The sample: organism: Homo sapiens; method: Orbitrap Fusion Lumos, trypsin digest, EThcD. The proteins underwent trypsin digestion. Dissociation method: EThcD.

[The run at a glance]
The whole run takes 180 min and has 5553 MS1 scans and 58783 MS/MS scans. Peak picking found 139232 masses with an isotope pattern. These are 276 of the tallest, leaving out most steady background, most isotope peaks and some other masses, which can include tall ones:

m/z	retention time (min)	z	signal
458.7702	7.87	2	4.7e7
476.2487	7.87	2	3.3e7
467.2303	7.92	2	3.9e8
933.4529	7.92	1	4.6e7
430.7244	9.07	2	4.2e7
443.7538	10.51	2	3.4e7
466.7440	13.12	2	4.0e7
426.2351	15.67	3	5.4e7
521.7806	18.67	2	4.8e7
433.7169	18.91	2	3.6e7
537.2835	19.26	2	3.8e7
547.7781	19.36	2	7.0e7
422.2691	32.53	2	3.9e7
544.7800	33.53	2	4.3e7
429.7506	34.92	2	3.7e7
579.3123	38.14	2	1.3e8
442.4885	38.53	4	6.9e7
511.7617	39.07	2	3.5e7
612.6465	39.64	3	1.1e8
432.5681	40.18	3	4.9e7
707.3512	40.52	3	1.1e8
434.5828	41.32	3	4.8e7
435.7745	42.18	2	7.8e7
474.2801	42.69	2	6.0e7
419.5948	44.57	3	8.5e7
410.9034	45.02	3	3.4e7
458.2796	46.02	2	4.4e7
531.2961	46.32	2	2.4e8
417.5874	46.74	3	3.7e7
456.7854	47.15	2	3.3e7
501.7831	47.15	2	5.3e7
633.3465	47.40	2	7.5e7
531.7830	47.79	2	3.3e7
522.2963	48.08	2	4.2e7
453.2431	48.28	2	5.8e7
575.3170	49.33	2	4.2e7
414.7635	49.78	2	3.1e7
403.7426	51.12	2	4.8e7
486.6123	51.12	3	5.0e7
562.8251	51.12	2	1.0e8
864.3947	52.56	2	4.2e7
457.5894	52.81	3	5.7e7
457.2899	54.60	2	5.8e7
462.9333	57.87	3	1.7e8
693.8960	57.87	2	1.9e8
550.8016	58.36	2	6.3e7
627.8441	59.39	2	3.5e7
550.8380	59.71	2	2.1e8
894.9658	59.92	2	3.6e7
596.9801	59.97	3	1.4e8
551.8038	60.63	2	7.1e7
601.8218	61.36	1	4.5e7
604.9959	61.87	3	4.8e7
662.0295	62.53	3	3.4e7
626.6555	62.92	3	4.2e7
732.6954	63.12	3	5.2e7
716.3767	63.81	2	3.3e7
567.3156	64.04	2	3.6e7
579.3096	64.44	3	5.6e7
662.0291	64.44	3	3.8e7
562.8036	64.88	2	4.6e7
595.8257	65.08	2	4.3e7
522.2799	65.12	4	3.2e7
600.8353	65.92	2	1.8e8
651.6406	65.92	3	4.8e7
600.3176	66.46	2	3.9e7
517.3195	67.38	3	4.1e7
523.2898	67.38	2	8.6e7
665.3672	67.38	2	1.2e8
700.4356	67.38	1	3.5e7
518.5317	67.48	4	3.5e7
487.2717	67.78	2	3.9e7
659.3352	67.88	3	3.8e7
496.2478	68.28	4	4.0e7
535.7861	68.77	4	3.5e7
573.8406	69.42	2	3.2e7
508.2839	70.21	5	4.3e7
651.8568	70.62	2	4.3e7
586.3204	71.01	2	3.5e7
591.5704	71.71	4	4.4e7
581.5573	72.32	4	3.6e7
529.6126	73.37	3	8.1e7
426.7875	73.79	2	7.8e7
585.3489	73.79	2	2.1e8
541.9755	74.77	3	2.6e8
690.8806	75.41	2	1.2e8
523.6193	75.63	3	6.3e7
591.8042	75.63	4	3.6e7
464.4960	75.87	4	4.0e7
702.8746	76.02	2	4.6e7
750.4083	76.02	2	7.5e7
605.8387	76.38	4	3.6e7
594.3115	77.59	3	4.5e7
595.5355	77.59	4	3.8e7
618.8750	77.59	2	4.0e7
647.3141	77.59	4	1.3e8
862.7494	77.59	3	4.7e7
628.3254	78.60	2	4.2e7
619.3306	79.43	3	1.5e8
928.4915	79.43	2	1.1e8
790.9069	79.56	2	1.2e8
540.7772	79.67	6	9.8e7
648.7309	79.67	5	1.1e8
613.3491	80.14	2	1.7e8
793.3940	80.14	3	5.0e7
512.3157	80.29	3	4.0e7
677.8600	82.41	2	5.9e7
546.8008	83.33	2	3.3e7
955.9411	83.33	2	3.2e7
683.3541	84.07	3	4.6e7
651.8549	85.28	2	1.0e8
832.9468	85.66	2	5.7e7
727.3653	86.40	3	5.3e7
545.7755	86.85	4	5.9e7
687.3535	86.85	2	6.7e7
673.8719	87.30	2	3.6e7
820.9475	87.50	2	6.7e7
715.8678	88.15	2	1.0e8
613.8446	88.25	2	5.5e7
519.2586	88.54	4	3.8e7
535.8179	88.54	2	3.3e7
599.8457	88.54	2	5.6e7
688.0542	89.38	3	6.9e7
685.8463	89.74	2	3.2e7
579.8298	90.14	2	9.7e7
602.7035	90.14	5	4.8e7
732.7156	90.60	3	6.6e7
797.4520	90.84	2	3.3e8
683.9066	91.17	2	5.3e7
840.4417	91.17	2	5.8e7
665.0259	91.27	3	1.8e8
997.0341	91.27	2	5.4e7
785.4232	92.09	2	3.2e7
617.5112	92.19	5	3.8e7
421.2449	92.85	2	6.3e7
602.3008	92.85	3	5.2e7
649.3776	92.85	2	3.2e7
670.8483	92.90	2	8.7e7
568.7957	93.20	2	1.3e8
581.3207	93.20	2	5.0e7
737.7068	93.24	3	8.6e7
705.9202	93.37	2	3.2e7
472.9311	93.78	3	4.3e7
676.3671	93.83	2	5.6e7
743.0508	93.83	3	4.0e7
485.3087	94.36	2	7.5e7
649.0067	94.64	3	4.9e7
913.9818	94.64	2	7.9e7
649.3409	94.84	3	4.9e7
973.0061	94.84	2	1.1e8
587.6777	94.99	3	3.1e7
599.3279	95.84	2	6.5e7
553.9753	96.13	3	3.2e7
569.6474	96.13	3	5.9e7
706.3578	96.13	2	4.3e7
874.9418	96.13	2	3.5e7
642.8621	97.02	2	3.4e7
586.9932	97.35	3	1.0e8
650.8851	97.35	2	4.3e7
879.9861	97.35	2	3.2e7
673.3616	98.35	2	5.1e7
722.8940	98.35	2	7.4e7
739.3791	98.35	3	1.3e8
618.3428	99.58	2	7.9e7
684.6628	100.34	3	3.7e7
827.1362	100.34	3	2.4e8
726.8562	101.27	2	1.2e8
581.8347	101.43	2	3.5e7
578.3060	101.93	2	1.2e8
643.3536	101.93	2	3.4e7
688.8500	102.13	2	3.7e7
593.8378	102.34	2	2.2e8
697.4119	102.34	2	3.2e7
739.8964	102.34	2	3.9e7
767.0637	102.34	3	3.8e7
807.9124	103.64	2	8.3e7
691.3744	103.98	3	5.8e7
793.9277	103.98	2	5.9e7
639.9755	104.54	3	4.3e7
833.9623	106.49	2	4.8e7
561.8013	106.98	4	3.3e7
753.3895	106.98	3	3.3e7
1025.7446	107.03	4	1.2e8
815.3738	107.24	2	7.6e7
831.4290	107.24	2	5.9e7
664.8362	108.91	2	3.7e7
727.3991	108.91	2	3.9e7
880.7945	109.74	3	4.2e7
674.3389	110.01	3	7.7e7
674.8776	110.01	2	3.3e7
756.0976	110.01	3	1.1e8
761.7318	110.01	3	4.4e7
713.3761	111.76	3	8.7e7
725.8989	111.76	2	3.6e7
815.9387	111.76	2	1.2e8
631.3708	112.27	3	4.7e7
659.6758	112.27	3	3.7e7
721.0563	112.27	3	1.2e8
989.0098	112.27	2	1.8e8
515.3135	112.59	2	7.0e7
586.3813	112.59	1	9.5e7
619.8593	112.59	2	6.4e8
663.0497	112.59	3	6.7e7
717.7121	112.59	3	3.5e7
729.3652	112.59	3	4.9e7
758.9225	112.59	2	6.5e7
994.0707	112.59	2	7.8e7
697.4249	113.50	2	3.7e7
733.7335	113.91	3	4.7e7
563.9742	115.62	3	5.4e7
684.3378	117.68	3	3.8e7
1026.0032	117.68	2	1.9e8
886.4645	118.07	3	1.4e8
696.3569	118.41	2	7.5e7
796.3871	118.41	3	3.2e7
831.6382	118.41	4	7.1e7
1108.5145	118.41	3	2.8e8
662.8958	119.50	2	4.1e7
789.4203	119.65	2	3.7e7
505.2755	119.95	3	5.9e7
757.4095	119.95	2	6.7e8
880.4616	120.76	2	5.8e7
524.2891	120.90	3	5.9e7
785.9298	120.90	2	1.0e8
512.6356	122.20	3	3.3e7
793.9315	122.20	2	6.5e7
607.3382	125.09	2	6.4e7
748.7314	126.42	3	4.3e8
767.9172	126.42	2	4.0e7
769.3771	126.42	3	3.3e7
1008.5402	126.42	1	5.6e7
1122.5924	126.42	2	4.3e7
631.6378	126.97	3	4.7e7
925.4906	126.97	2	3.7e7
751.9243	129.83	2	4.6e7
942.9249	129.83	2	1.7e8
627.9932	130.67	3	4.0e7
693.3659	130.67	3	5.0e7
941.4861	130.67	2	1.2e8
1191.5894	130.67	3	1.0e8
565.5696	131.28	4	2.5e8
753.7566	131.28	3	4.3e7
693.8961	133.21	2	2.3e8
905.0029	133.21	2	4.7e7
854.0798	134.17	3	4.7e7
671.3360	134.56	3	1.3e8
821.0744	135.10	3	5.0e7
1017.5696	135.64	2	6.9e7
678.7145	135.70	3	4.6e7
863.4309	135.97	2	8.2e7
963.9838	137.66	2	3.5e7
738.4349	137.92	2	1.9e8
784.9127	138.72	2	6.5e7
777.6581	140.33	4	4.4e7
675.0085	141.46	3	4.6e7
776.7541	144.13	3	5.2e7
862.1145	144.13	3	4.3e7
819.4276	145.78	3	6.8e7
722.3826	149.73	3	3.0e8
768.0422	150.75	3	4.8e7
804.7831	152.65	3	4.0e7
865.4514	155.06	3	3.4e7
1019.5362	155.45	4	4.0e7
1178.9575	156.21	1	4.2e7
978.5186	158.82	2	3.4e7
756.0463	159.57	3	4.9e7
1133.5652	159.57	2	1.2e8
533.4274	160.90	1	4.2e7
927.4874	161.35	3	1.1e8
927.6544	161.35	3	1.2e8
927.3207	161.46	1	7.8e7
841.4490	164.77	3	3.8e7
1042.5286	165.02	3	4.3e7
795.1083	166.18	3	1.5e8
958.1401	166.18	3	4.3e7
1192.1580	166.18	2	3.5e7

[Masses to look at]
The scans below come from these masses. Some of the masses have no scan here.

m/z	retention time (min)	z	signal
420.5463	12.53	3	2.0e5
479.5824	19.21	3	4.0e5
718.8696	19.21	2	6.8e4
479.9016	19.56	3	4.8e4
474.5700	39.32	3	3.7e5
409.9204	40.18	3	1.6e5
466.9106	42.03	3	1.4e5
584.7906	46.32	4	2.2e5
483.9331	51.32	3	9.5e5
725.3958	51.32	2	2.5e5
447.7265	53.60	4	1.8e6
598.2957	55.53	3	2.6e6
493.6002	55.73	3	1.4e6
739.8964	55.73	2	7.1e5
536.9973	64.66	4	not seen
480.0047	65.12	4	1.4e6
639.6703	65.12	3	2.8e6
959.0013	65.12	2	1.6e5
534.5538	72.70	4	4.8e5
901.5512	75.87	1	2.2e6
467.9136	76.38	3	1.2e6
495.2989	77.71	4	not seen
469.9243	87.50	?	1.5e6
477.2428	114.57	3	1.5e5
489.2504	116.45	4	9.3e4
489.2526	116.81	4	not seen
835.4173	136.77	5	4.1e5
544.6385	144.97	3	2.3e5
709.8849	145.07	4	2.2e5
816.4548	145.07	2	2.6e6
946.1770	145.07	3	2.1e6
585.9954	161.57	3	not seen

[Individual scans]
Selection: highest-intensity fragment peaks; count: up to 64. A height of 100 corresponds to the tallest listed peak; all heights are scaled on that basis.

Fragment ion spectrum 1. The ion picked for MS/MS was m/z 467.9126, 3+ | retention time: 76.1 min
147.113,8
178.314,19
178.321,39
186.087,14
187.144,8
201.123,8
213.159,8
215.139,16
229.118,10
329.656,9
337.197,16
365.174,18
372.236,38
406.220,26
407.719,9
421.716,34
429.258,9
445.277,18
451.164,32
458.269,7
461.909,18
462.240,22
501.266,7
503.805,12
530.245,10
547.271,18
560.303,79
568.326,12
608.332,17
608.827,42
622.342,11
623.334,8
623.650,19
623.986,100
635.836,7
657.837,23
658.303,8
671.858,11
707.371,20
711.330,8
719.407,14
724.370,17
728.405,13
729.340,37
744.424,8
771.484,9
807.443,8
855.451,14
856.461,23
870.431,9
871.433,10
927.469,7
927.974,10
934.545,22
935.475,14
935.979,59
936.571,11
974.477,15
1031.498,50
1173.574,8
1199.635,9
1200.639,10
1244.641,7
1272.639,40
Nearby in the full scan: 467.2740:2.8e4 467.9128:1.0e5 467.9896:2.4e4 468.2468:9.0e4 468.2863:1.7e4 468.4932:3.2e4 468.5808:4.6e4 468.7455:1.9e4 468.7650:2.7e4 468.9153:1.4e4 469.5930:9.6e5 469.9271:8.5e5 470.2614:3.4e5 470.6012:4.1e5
Possible sequences:
1. ADTLEQAIDGAAVK, 99%
Interpreted peaks:
m/z 147.113: y1
m/z 187.144: int TL-CO
m/z 201.123: int ID-CO
m/z 215.139: int TL
m/z 229.118: int ID
m/z 337.197: y7++
m/z 372.236: z4
m/z 429.258: z5
m/z 445.277: y5
m/z 461.909: p-H2O+++
m/z 462.240: p-NH3+++
m/z 501.266: y10++
m/z 530.245: b5
m/z 547.271: c5
m/z 560.303: y6
m/z 608.332: y12++
m/z 657.837: z13++
m/z 658.303: b6
m/z 711.330: b7-H2O
m/z 728.405: z8
m/z 729.340: b7
m/z 744.424: y8
m/z 855.451: y9-NH3
m/z 856.461: z9
m/z 974.477: c9
m/z 1031.498: c10
m/z 1173.574: c12
m/z 1199.635: z12
m/z 1200.639: z12+H
m/z 1272.639: c13

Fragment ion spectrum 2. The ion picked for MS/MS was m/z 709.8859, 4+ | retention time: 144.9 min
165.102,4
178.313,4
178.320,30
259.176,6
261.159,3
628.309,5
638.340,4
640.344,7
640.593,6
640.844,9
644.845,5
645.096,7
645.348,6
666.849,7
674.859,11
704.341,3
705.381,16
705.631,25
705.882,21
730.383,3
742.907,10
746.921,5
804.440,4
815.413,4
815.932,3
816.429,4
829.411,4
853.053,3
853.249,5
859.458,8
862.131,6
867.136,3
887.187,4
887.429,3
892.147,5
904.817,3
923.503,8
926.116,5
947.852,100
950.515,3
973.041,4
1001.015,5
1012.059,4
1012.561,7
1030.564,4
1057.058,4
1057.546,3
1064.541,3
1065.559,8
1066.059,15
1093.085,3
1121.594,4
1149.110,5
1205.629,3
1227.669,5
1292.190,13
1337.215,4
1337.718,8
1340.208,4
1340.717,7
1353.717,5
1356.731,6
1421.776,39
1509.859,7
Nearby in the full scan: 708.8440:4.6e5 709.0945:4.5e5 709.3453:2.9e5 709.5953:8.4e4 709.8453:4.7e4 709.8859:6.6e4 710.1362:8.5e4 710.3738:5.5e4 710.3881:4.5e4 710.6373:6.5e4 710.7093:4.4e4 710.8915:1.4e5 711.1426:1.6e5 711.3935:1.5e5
Possible sequences:
1. FIPPYGSGGALYLRPFVIGTGDNIGVR, 90%
Interpreted peaks:
m/z 165.102: c1
m/z 259.176: z2+H
m/z 261.159: b2
m/z 644.845: y25++++
m/z 645.096: y25++++ isotope
m/z 645.348: y25++++ 2nd isotope
m/z 705.381: p-H2O++++
m/z 705.631: p-NH3++++
m/z 705.882: p-NH3++++ isotope
m/z 730.383: y7
m/z 742.907: z14++
m/z 815.413: z8
m/z 859.458: y25+++
m/z 973.041: z18++
m/z 1012.059: c19++
m/z 1012.561: c19++ isotope
m/z 1205.629: c23++
m/z 1337.215: z26++
m/z 1337.718: z26++ isotope
m/z 1340.208: c26++
m/z 1340.717: c26++ isotope
m/z 1353.717: c13

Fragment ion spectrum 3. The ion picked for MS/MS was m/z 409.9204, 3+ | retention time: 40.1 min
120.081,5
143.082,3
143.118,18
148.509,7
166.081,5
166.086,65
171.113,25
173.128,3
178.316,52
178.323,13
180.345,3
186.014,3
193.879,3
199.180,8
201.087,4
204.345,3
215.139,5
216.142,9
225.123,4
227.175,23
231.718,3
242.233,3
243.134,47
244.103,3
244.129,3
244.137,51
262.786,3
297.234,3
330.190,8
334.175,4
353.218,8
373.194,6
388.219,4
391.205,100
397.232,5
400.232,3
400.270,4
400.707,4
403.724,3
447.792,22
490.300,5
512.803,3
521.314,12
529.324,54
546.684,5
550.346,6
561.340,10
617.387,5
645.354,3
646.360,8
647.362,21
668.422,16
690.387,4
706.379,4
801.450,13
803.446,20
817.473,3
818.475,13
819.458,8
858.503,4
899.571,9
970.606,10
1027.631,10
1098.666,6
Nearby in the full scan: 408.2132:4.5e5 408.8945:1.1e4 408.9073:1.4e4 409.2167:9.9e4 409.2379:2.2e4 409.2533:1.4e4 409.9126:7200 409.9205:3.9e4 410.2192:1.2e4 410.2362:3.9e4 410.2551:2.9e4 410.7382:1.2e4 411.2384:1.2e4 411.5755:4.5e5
Possible sequences:
1. AVYPLKPIAGAK, 80%
Interpreted peaks:
m/z 143.118: a2
m/z 171.113: b2
m/z 330.190: z4
m/z 334.175: b3
m/z 353.218: y10+++
m/z 447.792: y9++
m/z 521.314: z10++
m/z 529.324: y10++
m/z 561.340: c5
m/z 668.422: z7
m/z 899.571: c8
m/z 970.606: c9
m/z 1027.631: c10
m/z 1098.666: c11

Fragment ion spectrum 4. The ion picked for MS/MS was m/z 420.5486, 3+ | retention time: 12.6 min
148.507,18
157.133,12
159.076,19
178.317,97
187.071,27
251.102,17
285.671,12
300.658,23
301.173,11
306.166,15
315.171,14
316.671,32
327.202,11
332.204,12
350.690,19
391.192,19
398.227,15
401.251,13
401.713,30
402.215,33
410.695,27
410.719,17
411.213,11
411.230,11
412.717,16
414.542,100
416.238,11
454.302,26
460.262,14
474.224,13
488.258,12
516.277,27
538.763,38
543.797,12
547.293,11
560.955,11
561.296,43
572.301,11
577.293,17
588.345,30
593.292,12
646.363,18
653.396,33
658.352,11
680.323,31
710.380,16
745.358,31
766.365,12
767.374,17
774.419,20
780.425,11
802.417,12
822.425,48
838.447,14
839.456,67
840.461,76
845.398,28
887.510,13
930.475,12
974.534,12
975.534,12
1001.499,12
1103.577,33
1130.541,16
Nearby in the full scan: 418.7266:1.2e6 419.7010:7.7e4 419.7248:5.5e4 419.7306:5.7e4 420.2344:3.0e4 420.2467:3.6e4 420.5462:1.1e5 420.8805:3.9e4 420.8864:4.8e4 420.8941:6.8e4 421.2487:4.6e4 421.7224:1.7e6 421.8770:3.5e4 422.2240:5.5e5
Possible sequences:
1. QAIADEAEREK, 90%
Interpreted peaks:
m/z 316.671: y5++
m/z 401.251: c4
m/z 414.542: p-H2O+++
m/z 416.238: z3
m/z 474.224: y8++
m/z 516.277: c5
m/z 561.296: y4
m/z 745.358: z6
m/z 845.398: c8
m/z 1001.499: c9
m/z 1130.541: c10

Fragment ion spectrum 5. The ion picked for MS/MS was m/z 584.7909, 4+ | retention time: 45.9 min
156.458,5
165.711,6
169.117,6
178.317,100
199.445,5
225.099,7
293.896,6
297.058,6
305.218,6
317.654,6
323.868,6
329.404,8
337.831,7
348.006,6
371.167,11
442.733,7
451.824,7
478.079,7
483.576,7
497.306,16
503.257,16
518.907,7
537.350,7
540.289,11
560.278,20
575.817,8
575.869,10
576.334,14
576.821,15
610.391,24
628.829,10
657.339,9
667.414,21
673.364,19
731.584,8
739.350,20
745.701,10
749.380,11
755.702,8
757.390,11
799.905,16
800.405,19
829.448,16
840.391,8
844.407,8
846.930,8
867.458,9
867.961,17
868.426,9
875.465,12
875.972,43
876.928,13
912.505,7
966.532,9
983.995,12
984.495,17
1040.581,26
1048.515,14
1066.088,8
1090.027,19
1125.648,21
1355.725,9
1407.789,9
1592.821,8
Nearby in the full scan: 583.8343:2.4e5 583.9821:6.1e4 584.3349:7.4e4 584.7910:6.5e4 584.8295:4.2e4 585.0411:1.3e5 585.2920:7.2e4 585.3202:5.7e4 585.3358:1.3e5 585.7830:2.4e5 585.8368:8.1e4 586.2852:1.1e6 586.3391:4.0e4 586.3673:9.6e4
Possible sequences:
1. SHERPDTSPGYAVLAHQVSER, 90%
Interpreted peaks:
m/z 225.099: b2
m/z 371.167: c3
m/z 628.829: z11++
m/z 657.339: z12++
m/z 739.350: c6
m/z 749.380: z14++
m/z 757.390: y14++
m/z 799.905: c15++
m/z 800.405: c15++ isotope
m/z 840.391: c7
m/z 868.426: c16++
m/z 983.995: z18++
m/z 984.495: z18++ isotope
m/z 1048.515: z19++
m/z 1090.027: c20++
Probable co-eluting peptide: GAIVGVIGGNGAGK, 2+, precursor 585.34. Ions: b6 497.306, y6 503.257, y7 560.278, b7 610.391, b8 667.414, y8 673.364, y10 829.448, b12 966.532

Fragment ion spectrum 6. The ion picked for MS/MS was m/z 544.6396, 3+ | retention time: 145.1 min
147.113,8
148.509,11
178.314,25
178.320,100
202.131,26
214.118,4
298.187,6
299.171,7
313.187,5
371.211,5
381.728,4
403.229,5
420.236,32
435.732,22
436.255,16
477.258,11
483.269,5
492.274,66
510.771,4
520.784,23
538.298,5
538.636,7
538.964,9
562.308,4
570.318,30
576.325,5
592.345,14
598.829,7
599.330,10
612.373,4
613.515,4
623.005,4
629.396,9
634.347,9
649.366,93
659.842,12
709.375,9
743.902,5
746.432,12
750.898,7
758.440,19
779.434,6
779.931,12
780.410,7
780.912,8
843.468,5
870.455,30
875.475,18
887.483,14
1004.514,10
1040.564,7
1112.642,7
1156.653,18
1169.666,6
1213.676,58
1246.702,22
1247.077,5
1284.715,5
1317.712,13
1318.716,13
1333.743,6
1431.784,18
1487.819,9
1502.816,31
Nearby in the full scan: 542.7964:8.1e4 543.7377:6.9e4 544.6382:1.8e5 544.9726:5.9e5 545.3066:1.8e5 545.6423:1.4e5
Possible sequences:
1. QLGSIIEELGVGAFAK, 99%
Interpreted peaks:
m/z 147.113: y1
m/z 202.131: z2
m/z 214.118: int GVG
m/z 299.171: b3
m/z 381.728: y8++
m/z 403.229: c4
m/z 420.236: z4
m/z 436.255: y4
m/z 477.258: z5
m/z 510.771: y10++
m/z 538.636: p-H2O+++
m/z 538.964: p-NH3+++
m/z 576.325: z6
m/z 592.345: y6
m/z 612.373: b6
m/z 629.396: c6
m/z 649.366: y7
m/z 746.432: z8
m/z 758.440: c7
m/z 870.455: b8
m/z 875.475: z9
m/z 887.483: c8
m/z 1004.514: z10
m/z 1040.564: b10
m/z 1156.653: c11
m/z 1213.676: c12
m/z 1246.702: y12
m/z 1284.715: c13
m/z 1317.712: z13
m/z 1318.716: z13+H
m/z 1333.743: y13
m/z 1431.784: c14
m/z 1487.819: z15
m/z 1502.816: c15

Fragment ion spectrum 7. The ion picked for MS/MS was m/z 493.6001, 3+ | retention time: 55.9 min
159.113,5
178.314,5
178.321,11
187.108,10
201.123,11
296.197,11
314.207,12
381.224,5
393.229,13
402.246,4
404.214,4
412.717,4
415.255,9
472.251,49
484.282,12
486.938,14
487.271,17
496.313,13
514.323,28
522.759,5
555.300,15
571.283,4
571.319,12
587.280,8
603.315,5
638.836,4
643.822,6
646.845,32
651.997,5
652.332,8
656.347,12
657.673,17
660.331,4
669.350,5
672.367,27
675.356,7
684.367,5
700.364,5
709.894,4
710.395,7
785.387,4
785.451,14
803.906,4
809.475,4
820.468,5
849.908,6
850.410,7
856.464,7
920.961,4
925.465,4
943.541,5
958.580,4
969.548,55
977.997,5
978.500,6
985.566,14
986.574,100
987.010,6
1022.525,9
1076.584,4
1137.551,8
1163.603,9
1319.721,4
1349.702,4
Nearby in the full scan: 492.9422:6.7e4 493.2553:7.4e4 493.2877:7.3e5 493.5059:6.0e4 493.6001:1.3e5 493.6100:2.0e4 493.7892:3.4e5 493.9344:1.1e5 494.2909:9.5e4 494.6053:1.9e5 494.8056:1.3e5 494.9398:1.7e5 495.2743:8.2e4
Possible sequences:
1. SVAEAAGGSFKDIVK, 90%
Interpreted peaks:
m/z 159.113: a2
m/z 187.108: b2
m/z 404.214: c4
m/z 603.315: c7
m/z 638.836: z13++
m/z 646.845: y13++
m/z 660.331: c8
m/z 675.356: c14++
m/z 820.468: z7
m/z 1022.525: c11
m/z 1076.584: z11
m/z 1137.551: c12
m/z 1349.702: c14
Probable co-eluting peptide: LSITVPAER, 2+, precursor 493.29. Ions: b2 201.123, b3 314.207, b4 415.255, y4 472.251, b5 514.323, y5 571.319, y6 672.367, y7 785.451

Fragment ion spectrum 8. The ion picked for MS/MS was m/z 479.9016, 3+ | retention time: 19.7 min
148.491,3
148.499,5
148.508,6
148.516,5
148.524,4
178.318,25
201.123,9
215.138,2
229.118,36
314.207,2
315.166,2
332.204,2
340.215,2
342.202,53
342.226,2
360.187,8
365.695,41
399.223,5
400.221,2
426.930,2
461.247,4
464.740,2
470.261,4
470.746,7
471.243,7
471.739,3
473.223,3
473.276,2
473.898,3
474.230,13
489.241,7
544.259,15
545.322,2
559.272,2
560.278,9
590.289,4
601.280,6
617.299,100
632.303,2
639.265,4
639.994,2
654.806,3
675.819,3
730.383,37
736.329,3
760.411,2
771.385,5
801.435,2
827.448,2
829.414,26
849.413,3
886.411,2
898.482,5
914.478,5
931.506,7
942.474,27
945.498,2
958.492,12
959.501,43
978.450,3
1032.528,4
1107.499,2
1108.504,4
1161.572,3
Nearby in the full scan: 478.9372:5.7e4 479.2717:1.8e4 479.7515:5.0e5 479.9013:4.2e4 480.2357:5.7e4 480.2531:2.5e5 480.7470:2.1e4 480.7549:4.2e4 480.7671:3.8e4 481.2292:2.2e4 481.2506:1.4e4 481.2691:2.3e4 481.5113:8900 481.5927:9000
Possible sequences:
1. ASREELLESEM(ox)K, 90%
Interpreted peaks:
m/z 332.204: c3
m/z 400.221: b7++
m/z 461.247: c4
m/z 464.740: b8++
m/z 473.898: p-H2O+++
m/z 590.289: c5
m/z 632.303: z10++
m/z 639.265: y5
m/z 654.806: c11++
m/z 675.819: z11++
m/z 736.329: z6
m/z 801.435: y7-CH4SO
m/z 849.413: z7
m/z 945.498: c8
m/z 978.450: z8
m/z 1032.528: c9
m/z 1107.499: z9
m/z 1108.504: z9+H
m/z 1161.572: c10
Probable co-eluting peptide: DLIGANNGGK, 2+, precursor 479.75. Ions: b2 229.118, b3 342.202, b4 399.223, b5 470.261, y5 489.241, y6 560.278, y7 617.299, y8 730.383

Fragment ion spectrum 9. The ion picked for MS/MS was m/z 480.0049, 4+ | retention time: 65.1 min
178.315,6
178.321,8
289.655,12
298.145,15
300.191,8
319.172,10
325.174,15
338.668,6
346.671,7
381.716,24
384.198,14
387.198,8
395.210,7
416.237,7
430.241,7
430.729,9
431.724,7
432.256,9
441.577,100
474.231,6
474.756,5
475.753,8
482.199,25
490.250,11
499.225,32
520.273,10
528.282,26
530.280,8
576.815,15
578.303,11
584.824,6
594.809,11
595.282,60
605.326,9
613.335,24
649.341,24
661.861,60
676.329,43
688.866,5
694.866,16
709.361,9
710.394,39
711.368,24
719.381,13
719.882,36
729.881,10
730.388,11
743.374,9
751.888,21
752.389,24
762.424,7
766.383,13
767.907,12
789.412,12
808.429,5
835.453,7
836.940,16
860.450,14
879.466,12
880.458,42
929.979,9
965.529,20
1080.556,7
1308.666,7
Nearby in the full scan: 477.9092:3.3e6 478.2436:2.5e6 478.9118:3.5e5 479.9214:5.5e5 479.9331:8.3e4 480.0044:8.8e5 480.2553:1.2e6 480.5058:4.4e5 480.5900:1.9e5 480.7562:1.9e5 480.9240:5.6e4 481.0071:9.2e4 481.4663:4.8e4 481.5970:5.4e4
Possible sequences:
1. HAGTDLPGITAHLSNIGSR, 99%
Interpreted peaks:
m/z 298.145: b6++
m/z 319.172: y3
m/z 346.671: b7++
m/z 384.198: c4
m/z 416.237: z4
m/z 431.724: b9++
m/z 432.256: y4
m/z 441.577: y13+++
m/z 482.199: b5
m/z 499.225: c5
m/z 520.273: z10++
m/z 528.282: y10++
m/z 530.280: z5
m/z 576.815: z11++
m/z 584.824: y11++
m/z 594.809: c12++
m/z 595.282: b6
m/z 605.326: z12++
m/z 613.335: y12++
m/z 661.861: y13++
m/z 694.866: c14++
m/z 709.361: c7
m/z 710.394: z14++
m/z 743.374: b15++
m/z 751.888: c15++
m/z 752.389: c15++ isotope
m/z 766.383: c8
m/z 767.907: z15++
m/z 808.429: c16++
m/z 836.940: c17++
m/z 879.466: c9
m/z 880.458: c18++

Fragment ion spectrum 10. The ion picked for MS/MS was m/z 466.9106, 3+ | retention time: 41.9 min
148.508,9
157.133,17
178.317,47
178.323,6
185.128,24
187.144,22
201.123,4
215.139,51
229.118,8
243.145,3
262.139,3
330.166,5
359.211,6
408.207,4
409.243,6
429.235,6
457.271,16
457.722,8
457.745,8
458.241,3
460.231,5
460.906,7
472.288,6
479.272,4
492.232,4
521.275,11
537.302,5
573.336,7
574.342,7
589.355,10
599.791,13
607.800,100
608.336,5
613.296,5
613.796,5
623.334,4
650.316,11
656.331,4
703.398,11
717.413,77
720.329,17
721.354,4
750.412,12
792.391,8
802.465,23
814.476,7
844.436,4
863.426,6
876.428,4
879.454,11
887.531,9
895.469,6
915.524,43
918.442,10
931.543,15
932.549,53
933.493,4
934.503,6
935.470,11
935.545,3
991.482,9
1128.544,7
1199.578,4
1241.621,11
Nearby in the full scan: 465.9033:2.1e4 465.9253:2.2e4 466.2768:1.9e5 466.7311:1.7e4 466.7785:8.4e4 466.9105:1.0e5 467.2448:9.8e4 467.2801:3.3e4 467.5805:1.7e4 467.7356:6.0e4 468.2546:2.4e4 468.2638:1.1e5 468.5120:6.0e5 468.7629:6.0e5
Possible sequences:
1. AISMTEAAAQHIR, 99%
Interpreted peaks:
m/z 157.133: a2
m/z 185.128: b2
m/z 409.243: z3
m/z 460.906: p-H2O+++
m/z 521.275: c5
m/z 537.302: z4
m/z 599.791: z11++
m/z 607.800: y11++
m/z 608.336: z5
m/z 650.316: c6
m/z 656.331: z12++
m/z 721.354: c7
m/z 750.412: z7
m/z 792.391: c8
m/z 863.426: c9
m/z 879.454: z8
m/z 895.469: y8
m/z 991.482: c10
m/z 1128.544: c11
m/z 1199.578: z11+H
m/z 1241.621: c12

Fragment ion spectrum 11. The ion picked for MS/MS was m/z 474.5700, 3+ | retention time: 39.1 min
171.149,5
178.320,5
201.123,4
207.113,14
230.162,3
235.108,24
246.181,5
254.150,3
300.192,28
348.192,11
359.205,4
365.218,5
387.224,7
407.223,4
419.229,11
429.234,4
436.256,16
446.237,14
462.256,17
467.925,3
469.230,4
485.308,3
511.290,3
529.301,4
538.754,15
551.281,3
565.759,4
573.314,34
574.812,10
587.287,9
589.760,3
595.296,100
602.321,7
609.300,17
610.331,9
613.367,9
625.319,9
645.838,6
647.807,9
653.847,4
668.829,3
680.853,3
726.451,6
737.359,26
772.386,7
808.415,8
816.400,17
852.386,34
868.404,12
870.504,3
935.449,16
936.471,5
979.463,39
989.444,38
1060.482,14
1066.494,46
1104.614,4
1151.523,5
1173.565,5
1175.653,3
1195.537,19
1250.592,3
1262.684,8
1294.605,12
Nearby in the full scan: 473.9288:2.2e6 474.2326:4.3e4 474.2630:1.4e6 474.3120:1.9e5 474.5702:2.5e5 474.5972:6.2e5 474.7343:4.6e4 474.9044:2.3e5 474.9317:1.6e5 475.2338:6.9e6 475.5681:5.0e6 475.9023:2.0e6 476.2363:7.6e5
Possible sequences:
1. ASREELLESEMK, 60%
Interpreted peaks: none made

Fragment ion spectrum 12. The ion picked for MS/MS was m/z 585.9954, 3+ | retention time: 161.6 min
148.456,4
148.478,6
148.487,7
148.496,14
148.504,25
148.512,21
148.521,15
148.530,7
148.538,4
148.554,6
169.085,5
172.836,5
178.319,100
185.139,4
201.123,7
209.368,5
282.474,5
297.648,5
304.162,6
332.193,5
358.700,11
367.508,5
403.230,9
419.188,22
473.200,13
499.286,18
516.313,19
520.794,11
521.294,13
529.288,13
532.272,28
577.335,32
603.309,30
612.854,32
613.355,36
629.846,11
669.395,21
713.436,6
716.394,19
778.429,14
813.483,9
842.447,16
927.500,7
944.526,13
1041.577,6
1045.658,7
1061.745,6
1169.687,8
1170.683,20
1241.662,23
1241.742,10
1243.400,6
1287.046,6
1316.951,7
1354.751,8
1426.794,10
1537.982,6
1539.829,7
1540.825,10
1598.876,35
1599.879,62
Possible sequences:
1. SLNALSLPMILALDER, 99%
Interpreted peaks:
m/z 201.123: b2
m/z 304.162: y2
m/z 332.193: c3
m/z 358.700: y6++
m/z 403.230: c4
m/z 419.188: y3
m/z 499.286: b5
m/z 516.313: c5
m/z 529.288: y9++
m/z 532.272: y4
m/z 603.309: y5
m/z 716.394: y6
m/z 778.429: y14++
m/z 813.483: c8
m/z 927.500: b9
m/z 944.526: c9
m/z 1169.687: c11-H
m/z 1170.683: c11
m/z 1241.662: z11
m/z 1354.751: z12
m/z 1426.794: z13+H
m/z 1539.829: z14
m/z 1540.825: z14 isotope
m/z 1598.876: c15
m/z 1599.879: c15 isotope

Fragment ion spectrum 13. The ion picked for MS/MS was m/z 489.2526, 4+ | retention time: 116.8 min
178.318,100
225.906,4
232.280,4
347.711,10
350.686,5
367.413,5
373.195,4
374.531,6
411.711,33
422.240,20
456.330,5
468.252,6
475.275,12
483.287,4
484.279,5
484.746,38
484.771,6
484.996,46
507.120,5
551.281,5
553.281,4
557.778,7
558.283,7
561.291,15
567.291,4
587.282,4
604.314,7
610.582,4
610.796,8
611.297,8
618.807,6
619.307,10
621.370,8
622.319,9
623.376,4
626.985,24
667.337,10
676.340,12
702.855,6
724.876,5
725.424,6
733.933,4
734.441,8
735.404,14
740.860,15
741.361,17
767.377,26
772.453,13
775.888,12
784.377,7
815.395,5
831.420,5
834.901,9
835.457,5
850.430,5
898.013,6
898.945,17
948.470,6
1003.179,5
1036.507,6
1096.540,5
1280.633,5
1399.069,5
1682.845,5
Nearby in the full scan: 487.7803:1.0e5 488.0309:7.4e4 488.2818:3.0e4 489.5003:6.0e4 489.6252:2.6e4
Possible sequences:
1. EFKEALDWLMAESTKR, 90%
Interpreted peaks:
m/z 350.686: b6-H2O++
m/z 374.531: y9+++
m/z 411.711: y7++
m/z 422.240: c3
m/z 468.252: y8++
m/z 475.275: z4
m/z 484.746: p-H2O++++
m/z 484.996: p-NH3++++
m/z 551.281: c4
m/z 553.281: z9++
m/z 557.778: b9-H2O++
m/z 558.283: b9-H2O++ isotope
m/z 561.291: y9++
m/z 587.282: b5-H2O
m/z 604.314: z5
m/z 610.796: z10++
m/z 611.297: z10++ isotope
m/z 618.807: y10++
m/z 622.319: c5
m/z 667.337: z11++
m/z 676.340: c11++
m/z 702.855: z12++
m/z 735.404: c6
m/z 740.860: c12++
m/z 741.361: c12++ isotope
m/z 767.377: z13++
m/z 784.377: c13++
m/z 815.395: b7-H2O
m/z 831.420: z14++
m/z 834.901: c14++
m/z 850.430: c7
m/z 898.945: c15++
m/z 1036.507: c8
m/z 1280.633: c10

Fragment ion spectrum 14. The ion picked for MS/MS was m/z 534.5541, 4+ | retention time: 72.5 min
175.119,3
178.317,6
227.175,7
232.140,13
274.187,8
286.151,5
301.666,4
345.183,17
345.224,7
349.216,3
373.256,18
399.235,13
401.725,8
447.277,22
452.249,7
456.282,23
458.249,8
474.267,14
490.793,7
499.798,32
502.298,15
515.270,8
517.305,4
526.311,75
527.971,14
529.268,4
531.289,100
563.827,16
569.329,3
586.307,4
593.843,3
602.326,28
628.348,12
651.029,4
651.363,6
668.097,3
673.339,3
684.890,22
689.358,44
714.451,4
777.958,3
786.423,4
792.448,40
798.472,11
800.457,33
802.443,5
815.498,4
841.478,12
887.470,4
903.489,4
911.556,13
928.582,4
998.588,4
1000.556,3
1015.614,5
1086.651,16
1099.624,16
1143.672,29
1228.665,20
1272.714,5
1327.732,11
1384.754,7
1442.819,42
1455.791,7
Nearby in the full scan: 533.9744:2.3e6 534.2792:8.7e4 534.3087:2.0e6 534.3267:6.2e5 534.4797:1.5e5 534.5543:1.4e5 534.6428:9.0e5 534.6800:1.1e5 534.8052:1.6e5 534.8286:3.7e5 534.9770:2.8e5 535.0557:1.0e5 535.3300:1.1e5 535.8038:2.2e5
Possible sequences: no reliable match

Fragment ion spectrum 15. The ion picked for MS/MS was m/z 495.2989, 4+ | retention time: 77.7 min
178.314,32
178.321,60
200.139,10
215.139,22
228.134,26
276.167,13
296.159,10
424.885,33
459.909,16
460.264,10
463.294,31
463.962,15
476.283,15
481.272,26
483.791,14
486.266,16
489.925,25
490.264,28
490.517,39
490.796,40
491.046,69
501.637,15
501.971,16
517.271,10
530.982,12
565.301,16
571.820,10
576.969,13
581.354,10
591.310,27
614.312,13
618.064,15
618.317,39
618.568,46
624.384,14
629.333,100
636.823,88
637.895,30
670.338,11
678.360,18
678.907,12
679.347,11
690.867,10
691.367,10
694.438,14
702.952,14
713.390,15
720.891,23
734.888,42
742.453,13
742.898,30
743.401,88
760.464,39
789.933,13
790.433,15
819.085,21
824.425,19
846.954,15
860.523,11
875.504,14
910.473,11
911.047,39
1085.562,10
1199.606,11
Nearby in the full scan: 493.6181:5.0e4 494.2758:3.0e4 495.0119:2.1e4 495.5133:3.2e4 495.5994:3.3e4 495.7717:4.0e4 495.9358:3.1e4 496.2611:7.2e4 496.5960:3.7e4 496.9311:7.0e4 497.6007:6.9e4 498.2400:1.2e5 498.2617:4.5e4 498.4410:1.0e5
Possible sequences:
1. LVEHKKDVVILLDSITR, 99%
Interpreted peaks:
m/z 276.167: y2
m/z 296.159: y5++
m/z 460.264: z4
m/z 463.294: b12+++
m/z 476.283: y4
m/z 483.791: c8++
m/z 490.796: p-H2O++++
m/z 491.046: p-NH3++++
m/z 501.637: b13+++
m/z 501.971: b13+++ isotope
m/z 581.354: b10++
m/z 591.310: y5
m/z 624.384: c5
m/z 637.895: b11++
m/z 694.438: b12++
m/z 702.952: c12++
m/z 742.453: z13++
m/z 760.464: c13++
m/z 860.523: c15++
m/z 875.504: z15++
m/z 911.047: c16++

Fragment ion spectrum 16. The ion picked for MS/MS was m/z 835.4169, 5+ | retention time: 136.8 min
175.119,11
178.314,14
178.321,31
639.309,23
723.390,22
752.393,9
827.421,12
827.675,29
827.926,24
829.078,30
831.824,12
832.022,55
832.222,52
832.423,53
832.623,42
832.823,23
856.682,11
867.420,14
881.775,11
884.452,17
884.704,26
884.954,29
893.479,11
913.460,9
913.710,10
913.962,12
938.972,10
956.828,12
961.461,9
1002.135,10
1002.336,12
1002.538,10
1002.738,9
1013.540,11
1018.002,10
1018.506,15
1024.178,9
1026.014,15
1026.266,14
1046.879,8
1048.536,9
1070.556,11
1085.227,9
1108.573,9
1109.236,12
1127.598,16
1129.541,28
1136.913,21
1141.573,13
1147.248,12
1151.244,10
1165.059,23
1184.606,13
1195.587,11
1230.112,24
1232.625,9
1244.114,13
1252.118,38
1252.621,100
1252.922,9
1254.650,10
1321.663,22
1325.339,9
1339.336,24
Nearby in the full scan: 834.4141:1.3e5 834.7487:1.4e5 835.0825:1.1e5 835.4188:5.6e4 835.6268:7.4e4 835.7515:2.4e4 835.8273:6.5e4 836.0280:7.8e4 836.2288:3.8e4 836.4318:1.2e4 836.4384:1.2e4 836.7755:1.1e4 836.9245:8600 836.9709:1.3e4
Possible sequences: no reliable match

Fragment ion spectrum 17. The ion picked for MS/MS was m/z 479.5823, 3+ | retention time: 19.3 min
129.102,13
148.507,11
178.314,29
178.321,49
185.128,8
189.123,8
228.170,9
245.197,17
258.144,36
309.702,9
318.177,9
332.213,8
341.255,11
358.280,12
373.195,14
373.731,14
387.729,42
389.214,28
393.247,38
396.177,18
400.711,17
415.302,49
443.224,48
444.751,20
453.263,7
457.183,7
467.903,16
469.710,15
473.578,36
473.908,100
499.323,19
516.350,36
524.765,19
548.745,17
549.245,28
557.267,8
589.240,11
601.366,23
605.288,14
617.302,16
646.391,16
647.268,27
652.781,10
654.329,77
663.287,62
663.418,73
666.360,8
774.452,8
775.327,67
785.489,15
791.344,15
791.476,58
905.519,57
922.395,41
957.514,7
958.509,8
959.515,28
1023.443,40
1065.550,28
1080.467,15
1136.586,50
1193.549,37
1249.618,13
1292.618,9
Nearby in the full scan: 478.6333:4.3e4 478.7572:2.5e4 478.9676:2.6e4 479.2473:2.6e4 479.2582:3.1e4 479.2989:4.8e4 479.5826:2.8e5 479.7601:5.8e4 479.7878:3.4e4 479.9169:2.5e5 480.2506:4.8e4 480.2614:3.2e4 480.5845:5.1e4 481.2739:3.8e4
Possible sequences:
1. KVLGTFQNC(cam)ANGK, 99%
Interpreted peaks:
m/z 129.102: y1-H2O
m/z 189.123: z2+H
m/z 228.170: b2
m/z 245.197: c2
m/z 318.177: y3
m/z 332.213: c6++
m/z 341.255: b3
m/z 358.280: c3
m/z 373.195: z4
m/z 387.729: b7++
m/z 389.214: y4
m/z 396.177: y7++
m/z 415.302: c4
m/z 444.751: b8++
m/z 453.263: c8++
m/z 469.710: y8++
m/z 473.578: p-H2O+++
m/z 473.908: p-NH3+++
m/z 499.323: b5
m/z 516.350: c5
m/z 524.765: b9++
m/z 548.745: y10++
m/z 549.245: y5
m/z 605.288: y11++
m/z 617.302: b11++
m/z 646.391: b6
m/z 647.268: z6
m/z 654.329: c12++
m/z 663.287: y6
m/z 663.418: c6
m/z 774.452: b7
m/z 775.327: z7
m/z 791.344: y7
m/z 791.476: c7
m/z 905.519: c8
m/z 922.395: z8
m/z 1023.443: z9
m/z 1065.550: c9
m/z 1080.467: z10
m/z 1136.586: c10
m/z 1193.549: z11
m/z 1249.618: c11-H
m/z 1292.618: z12

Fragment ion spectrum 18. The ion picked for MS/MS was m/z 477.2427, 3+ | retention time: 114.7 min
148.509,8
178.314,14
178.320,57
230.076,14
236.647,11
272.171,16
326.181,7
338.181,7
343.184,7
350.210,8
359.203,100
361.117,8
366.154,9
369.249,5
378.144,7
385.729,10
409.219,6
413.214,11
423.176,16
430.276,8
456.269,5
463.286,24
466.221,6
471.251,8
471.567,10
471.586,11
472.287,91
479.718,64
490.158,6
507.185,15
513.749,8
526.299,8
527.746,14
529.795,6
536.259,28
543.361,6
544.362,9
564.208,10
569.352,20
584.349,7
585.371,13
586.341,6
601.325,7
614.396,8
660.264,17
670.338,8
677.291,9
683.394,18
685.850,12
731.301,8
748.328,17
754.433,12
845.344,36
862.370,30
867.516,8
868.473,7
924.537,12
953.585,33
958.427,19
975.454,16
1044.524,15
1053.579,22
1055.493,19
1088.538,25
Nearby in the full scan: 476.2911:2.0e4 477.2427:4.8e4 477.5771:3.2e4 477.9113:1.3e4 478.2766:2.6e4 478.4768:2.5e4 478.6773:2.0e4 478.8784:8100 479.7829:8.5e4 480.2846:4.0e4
Possible sequences:
1. NDMEGLANLLSPR, 99%
Interpreted peaks:
m/z 230.076: b2
m/z 236.647: y4++
m/z 272.171: y2
m/z 343.184: z3
m/z 350.210: y6++
m/z 359.203: y3
m/z 361.117: b3
m/z 378.144: c3
m/z 385.729: y7++
m/z 456.269: z4
m/z 471.567: p-NH3+++
m/z 472.287: y4
m/z 490.158: b4
m/z 507.185: c4
m/z 526.299: y10-H2O++
m/z 564.208: c5
m/z 569.352: z5
m/z 585.371: y5
m/z 660.264: b6
m/z 677.291: c6
m/z 683.394: z6
m/z 731.301: b7
m/z 748.328: c7
m/z 754.433: z7
m/z 845.344: b8
m/z 862.370: c8
m/z 867.516: z8
m/z 924.537: z9
m/z 958.427: b9
m/z 975.454: c9
m/z 1053.579: z10
m/z 1088.538: c10

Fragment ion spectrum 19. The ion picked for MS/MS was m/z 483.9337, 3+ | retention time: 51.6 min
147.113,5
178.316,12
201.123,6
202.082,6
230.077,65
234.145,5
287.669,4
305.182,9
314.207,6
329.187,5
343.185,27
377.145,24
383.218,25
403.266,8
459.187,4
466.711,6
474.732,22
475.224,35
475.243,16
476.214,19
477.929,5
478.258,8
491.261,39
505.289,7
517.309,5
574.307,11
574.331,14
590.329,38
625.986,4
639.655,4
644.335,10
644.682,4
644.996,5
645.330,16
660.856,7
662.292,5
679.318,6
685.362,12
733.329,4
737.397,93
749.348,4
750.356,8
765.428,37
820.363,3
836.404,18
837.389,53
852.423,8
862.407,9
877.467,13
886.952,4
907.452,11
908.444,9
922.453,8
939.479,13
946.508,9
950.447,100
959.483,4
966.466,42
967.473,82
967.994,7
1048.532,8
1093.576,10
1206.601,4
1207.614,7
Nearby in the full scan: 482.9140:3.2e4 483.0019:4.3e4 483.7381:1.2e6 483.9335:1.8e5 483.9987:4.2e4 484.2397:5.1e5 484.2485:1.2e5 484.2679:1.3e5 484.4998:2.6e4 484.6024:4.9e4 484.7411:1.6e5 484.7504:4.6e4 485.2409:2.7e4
Possible sequences:
1. KVASNGQPFFNLK, 99%
Interpreted peaks:
m/z 147.113: y1
m/z 287.669: c6++
m/z 343.185: b7++
m/z 383.218: y6++
m/z 403.266: c4
m/z 477.929: p-H2O+++
m/z 478.258: p-NH3+++
m/z 505.289: z4
m/z 517.309: c5
m/z 574.331: c6
m/z 660.856: c12++
m/z 685.362: b7
m/z 765.428: y6
m/z 877.467: z7
m/z 946.508: c9
m/z 1048.532: z9
m/z 1093.576: c10
m/z 1206.601: z11
m/z 1207.614: c11
Probable co-eluting peptide: NDFVWASK, 2+, precursor 483.74. Ions: b2 230.077, y2 234.145, y3 305.182, b3 377.145, b4 476.214, y4 491.261, y5 590.329, b5 662.292, b6 733.329, y6 737.397, b7 820.363, y7 852.423

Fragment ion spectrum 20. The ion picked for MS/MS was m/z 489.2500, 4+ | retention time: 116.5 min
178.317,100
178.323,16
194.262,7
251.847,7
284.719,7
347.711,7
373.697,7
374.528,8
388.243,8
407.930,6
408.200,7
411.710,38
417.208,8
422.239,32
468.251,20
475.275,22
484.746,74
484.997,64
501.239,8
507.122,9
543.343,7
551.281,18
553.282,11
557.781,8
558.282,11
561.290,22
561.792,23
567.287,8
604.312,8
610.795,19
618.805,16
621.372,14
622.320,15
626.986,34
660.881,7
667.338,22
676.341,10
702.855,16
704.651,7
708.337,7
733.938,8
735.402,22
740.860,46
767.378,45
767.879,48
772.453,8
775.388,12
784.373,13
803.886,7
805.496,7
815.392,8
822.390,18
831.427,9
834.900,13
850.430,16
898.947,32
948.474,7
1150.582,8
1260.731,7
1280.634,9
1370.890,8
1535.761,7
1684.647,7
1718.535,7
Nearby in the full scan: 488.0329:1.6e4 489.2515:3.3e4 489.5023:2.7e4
Same precursor as scan 13 and at about the same time. Recurring here: that scan's z4, z5, z9++, z10++, z11++, z12++, z13++ and z14++.
Possible sequences:
1. EFKEALDWLMAESTKR, 99%
Interpreted peaks:
m/z 374.528: y9+++
m/z 388.243: z3
m/z 408.200: b7-H2O++
m/z 411.710: y7++
m/z 417.208: b7++
m/z 422.239: c3
m/z 468.251: y8++
m/z 475.275: z4
m/z 484.746: p-H2O++++
m/z 484.997: p-NH3++++
m/z 501.239: b8-H2O++
m/z 551.281: c4
m/z 553.282: z9++
m/z 557.781: b9-H2O++
m/z 558.282: b9-H2O++ isotope
m/z 561.290: y9++
m/z 561.792: y9++ isotope
m/z 604.312: z5
m/z 610.795: z10++
m/z 618.805: y10++
m/z 622.320: c5
m/z 667.338: z11++
m/z 676.341: c11++
m/z 702.855: z12++
m/z 735.402: c6
m/z 740.860: c12++
m/z 767.378: z13++
m/z 767.879: z13++ isotope
m/z 775.388: y13++
m/z 784.373: c13++
m/z 815.392: b7-H2O
m/z 831.427: z14++
m/z 834.900: c14++
m/z 850.430: c7
m/z 898.947: c15++
m/z 1280.634: c10

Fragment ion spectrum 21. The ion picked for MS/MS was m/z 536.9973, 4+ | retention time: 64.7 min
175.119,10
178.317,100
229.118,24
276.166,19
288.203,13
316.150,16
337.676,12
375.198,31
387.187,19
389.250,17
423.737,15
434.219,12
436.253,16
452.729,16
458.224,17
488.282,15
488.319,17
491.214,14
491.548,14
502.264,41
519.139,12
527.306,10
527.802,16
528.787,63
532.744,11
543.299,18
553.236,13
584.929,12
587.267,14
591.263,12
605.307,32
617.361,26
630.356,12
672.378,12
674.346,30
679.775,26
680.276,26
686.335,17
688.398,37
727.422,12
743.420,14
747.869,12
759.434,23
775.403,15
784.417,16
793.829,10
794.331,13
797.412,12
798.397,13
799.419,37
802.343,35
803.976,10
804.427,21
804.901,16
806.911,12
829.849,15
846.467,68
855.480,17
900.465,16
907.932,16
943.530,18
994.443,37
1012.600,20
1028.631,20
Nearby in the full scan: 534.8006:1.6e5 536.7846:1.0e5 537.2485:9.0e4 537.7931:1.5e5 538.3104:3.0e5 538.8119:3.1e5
Possible sequences:
1. SHC(cam)SYDEHTQLIDAIEAR, 90%
Interpreted peaks:
m/z 175.119: y1
m/z 337.676: y6++
m/z 375.198: y3
m/z 488.282: y4
m/z 491.214: b12+++
m/z 491.548: b12+++ isotope
m/z 532.744: p-NH3++++
m/z 543.299: z5
m/z 553.236: b14+++
m/z 674.346: y6
m/z 679.775: b11++
m/z 680.276: b11++ isotope
m/z 747.869: z13++
m/z 793.829: b13++
m/z 794.331: b13++ isotope
m/z 802.343: c13++
m/z 994.443: c17++
Probable co-eluting peptide: DLSAAEVITR, 2+, precursor 537.79. Ions: b2 229.118, y2 276.166, b3 316.150, b4 387.187, y3 389.250, b5 458.224, y4 488.319, b6 587.267, y5 617.361, b7 686.335, y6 688.398, y7 759.434, b8 799.419, y8 846.467, b9 900.465

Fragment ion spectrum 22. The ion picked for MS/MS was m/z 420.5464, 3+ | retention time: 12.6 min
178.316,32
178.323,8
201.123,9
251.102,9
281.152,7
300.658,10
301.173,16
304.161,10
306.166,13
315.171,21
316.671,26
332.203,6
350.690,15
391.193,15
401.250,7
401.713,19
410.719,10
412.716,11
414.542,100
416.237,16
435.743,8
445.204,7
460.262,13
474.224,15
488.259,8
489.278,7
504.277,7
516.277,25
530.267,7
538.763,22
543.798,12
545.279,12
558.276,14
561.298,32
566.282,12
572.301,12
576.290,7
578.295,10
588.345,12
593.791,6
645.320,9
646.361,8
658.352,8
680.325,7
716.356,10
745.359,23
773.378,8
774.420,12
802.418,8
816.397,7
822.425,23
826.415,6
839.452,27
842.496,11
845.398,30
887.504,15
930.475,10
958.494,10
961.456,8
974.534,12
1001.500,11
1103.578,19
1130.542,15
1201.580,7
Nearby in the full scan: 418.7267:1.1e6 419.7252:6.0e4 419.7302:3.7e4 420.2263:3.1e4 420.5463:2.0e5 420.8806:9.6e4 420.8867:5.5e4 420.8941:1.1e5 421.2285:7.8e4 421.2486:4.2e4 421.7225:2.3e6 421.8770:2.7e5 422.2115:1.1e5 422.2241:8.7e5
Same precursor as scan 4 and at about the same time. Shared peaks include scan 4's c8, c9, c10, y4, y5++, y8++, z3 and z6.
Possible sequences:
1. QAIADEAEREK, 99%
Interpreted peaks:
m/z 281.152: y4++
m/z 316.671: y5++
m/z 401.250: c4
m/z 414.542: p-H2O+++
m/z 416.237: z3
m/z 474.224: y8++
m/z 516.277: c5
m/z 545.279: z4
m/z 558.276: z10++
m/z 561.298: y4
m/z 566.282: y10++
m/z 645.320: c6
m/z 716.356: c7
m/z 745.359: z6
m/z 845.398: c8
m/z 1001.500: c9
m/z 1130.542: c10

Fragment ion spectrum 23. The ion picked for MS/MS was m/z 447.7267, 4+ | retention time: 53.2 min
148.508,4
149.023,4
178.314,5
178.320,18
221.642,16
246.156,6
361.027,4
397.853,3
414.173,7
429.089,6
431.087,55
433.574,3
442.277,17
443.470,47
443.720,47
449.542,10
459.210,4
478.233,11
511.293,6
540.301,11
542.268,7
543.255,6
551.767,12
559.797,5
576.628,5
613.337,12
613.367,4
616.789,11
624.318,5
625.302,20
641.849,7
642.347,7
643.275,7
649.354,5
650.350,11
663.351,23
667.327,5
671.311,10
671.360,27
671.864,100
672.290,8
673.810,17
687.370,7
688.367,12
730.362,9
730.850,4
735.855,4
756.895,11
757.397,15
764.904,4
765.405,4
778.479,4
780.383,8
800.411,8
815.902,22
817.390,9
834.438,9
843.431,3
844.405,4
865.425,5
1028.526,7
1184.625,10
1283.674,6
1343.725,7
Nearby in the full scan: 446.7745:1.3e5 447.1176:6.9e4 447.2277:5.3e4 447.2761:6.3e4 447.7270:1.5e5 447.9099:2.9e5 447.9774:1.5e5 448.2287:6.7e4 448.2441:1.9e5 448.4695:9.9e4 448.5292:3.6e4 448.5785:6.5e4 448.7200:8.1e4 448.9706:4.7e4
Possible sequences:
1. DGSHKEQVGFFNPVAR, 99%
Interpreted peaks:
m/z 221.642: y4++
m/z 246.156: y2
m/z 414.173: c4
m/z 442.277: y4
m/z 443.470: p-NH3++++
m/z 443.720: p-NH3++++ isotope
m/z 449.542: b12+++
m/z 478.233: c9++
m/z 540.301: z5
m/z 542.268: c5
m/z 543.255: b10++
m/z 551.767: c10++
m/z 559.797: z10++
m/z 616.789: b11++
m/z 624.318: z11++
m/z 625.302: c11++
m/z 671.311: c6
m/z 673.810: b12++
m/z 687.370: z6
m/z 688.367: z12++
m/z 730.850: c13++
m/z 756.895: z13++
m/z 757.397: z13++ isotope
m/z 764.904: y13++
m/z 765.405: y13++ isotope
m/z 780.383: c14++
m/z 800.411: z14++
m/z 815.902: c15++
m/z 834.438: z7

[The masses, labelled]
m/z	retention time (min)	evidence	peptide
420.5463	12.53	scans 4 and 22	QAIADEAEREK
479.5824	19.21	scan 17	KVLGTFQNC(cam)ANGK
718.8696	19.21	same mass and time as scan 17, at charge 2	KVLGTFQNC(cam)ANGK
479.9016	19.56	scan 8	ASREELLESEM(ox)K
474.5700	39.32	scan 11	ASREELLESEMK (uncertain)
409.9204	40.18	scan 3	AVYPLKPIAGAK (uncertain)
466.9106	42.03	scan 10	AISMTEAAAQHIR
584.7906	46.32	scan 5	SHERPDTSPGYAVLAHQVSER
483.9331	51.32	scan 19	KVASNGQPFFNLK
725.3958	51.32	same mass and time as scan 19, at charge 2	KVASNGQPFFNLK
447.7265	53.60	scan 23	DGSHKEQVGFFNPVAR
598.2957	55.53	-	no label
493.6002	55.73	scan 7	SVAEAAGGSFKDIVK
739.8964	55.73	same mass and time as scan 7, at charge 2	SVAEAAGGSFKDIVK
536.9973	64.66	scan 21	SHC(cam)SYDEHTQLIDAIEAR
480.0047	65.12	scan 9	HAGTDLPGITAHLSNIGSR
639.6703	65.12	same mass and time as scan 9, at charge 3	HAGTDLPGITAHLSNIGSR
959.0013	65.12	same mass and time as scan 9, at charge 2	HAGTDLPGITAHLSNIGSR
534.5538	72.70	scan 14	no label
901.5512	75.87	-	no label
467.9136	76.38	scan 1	ADTLEQAIDGAAVK
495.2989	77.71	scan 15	LVEHKKDVVILLDSITR
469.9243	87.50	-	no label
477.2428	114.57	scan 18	NDMEGLANLLSPR
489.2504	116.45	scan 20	EFKEALDWLMAESTKR
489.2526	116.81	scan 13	EFKEALDWLMAESTKR
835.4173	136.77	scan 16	no label
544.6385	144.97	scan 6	QLGSIIEELGVGAFAK
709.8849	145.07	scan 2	FIPPYGSGGALYLRPFVIGTGDNIGVR
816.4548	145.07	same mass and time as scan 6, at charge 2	QLGSIIEELGVGAFAK
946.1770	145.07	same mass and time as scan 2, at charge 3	FIPPYGSGGALYLRPFVIGTGDNIGVR
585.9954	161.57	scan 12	SLNALSLPMILALDER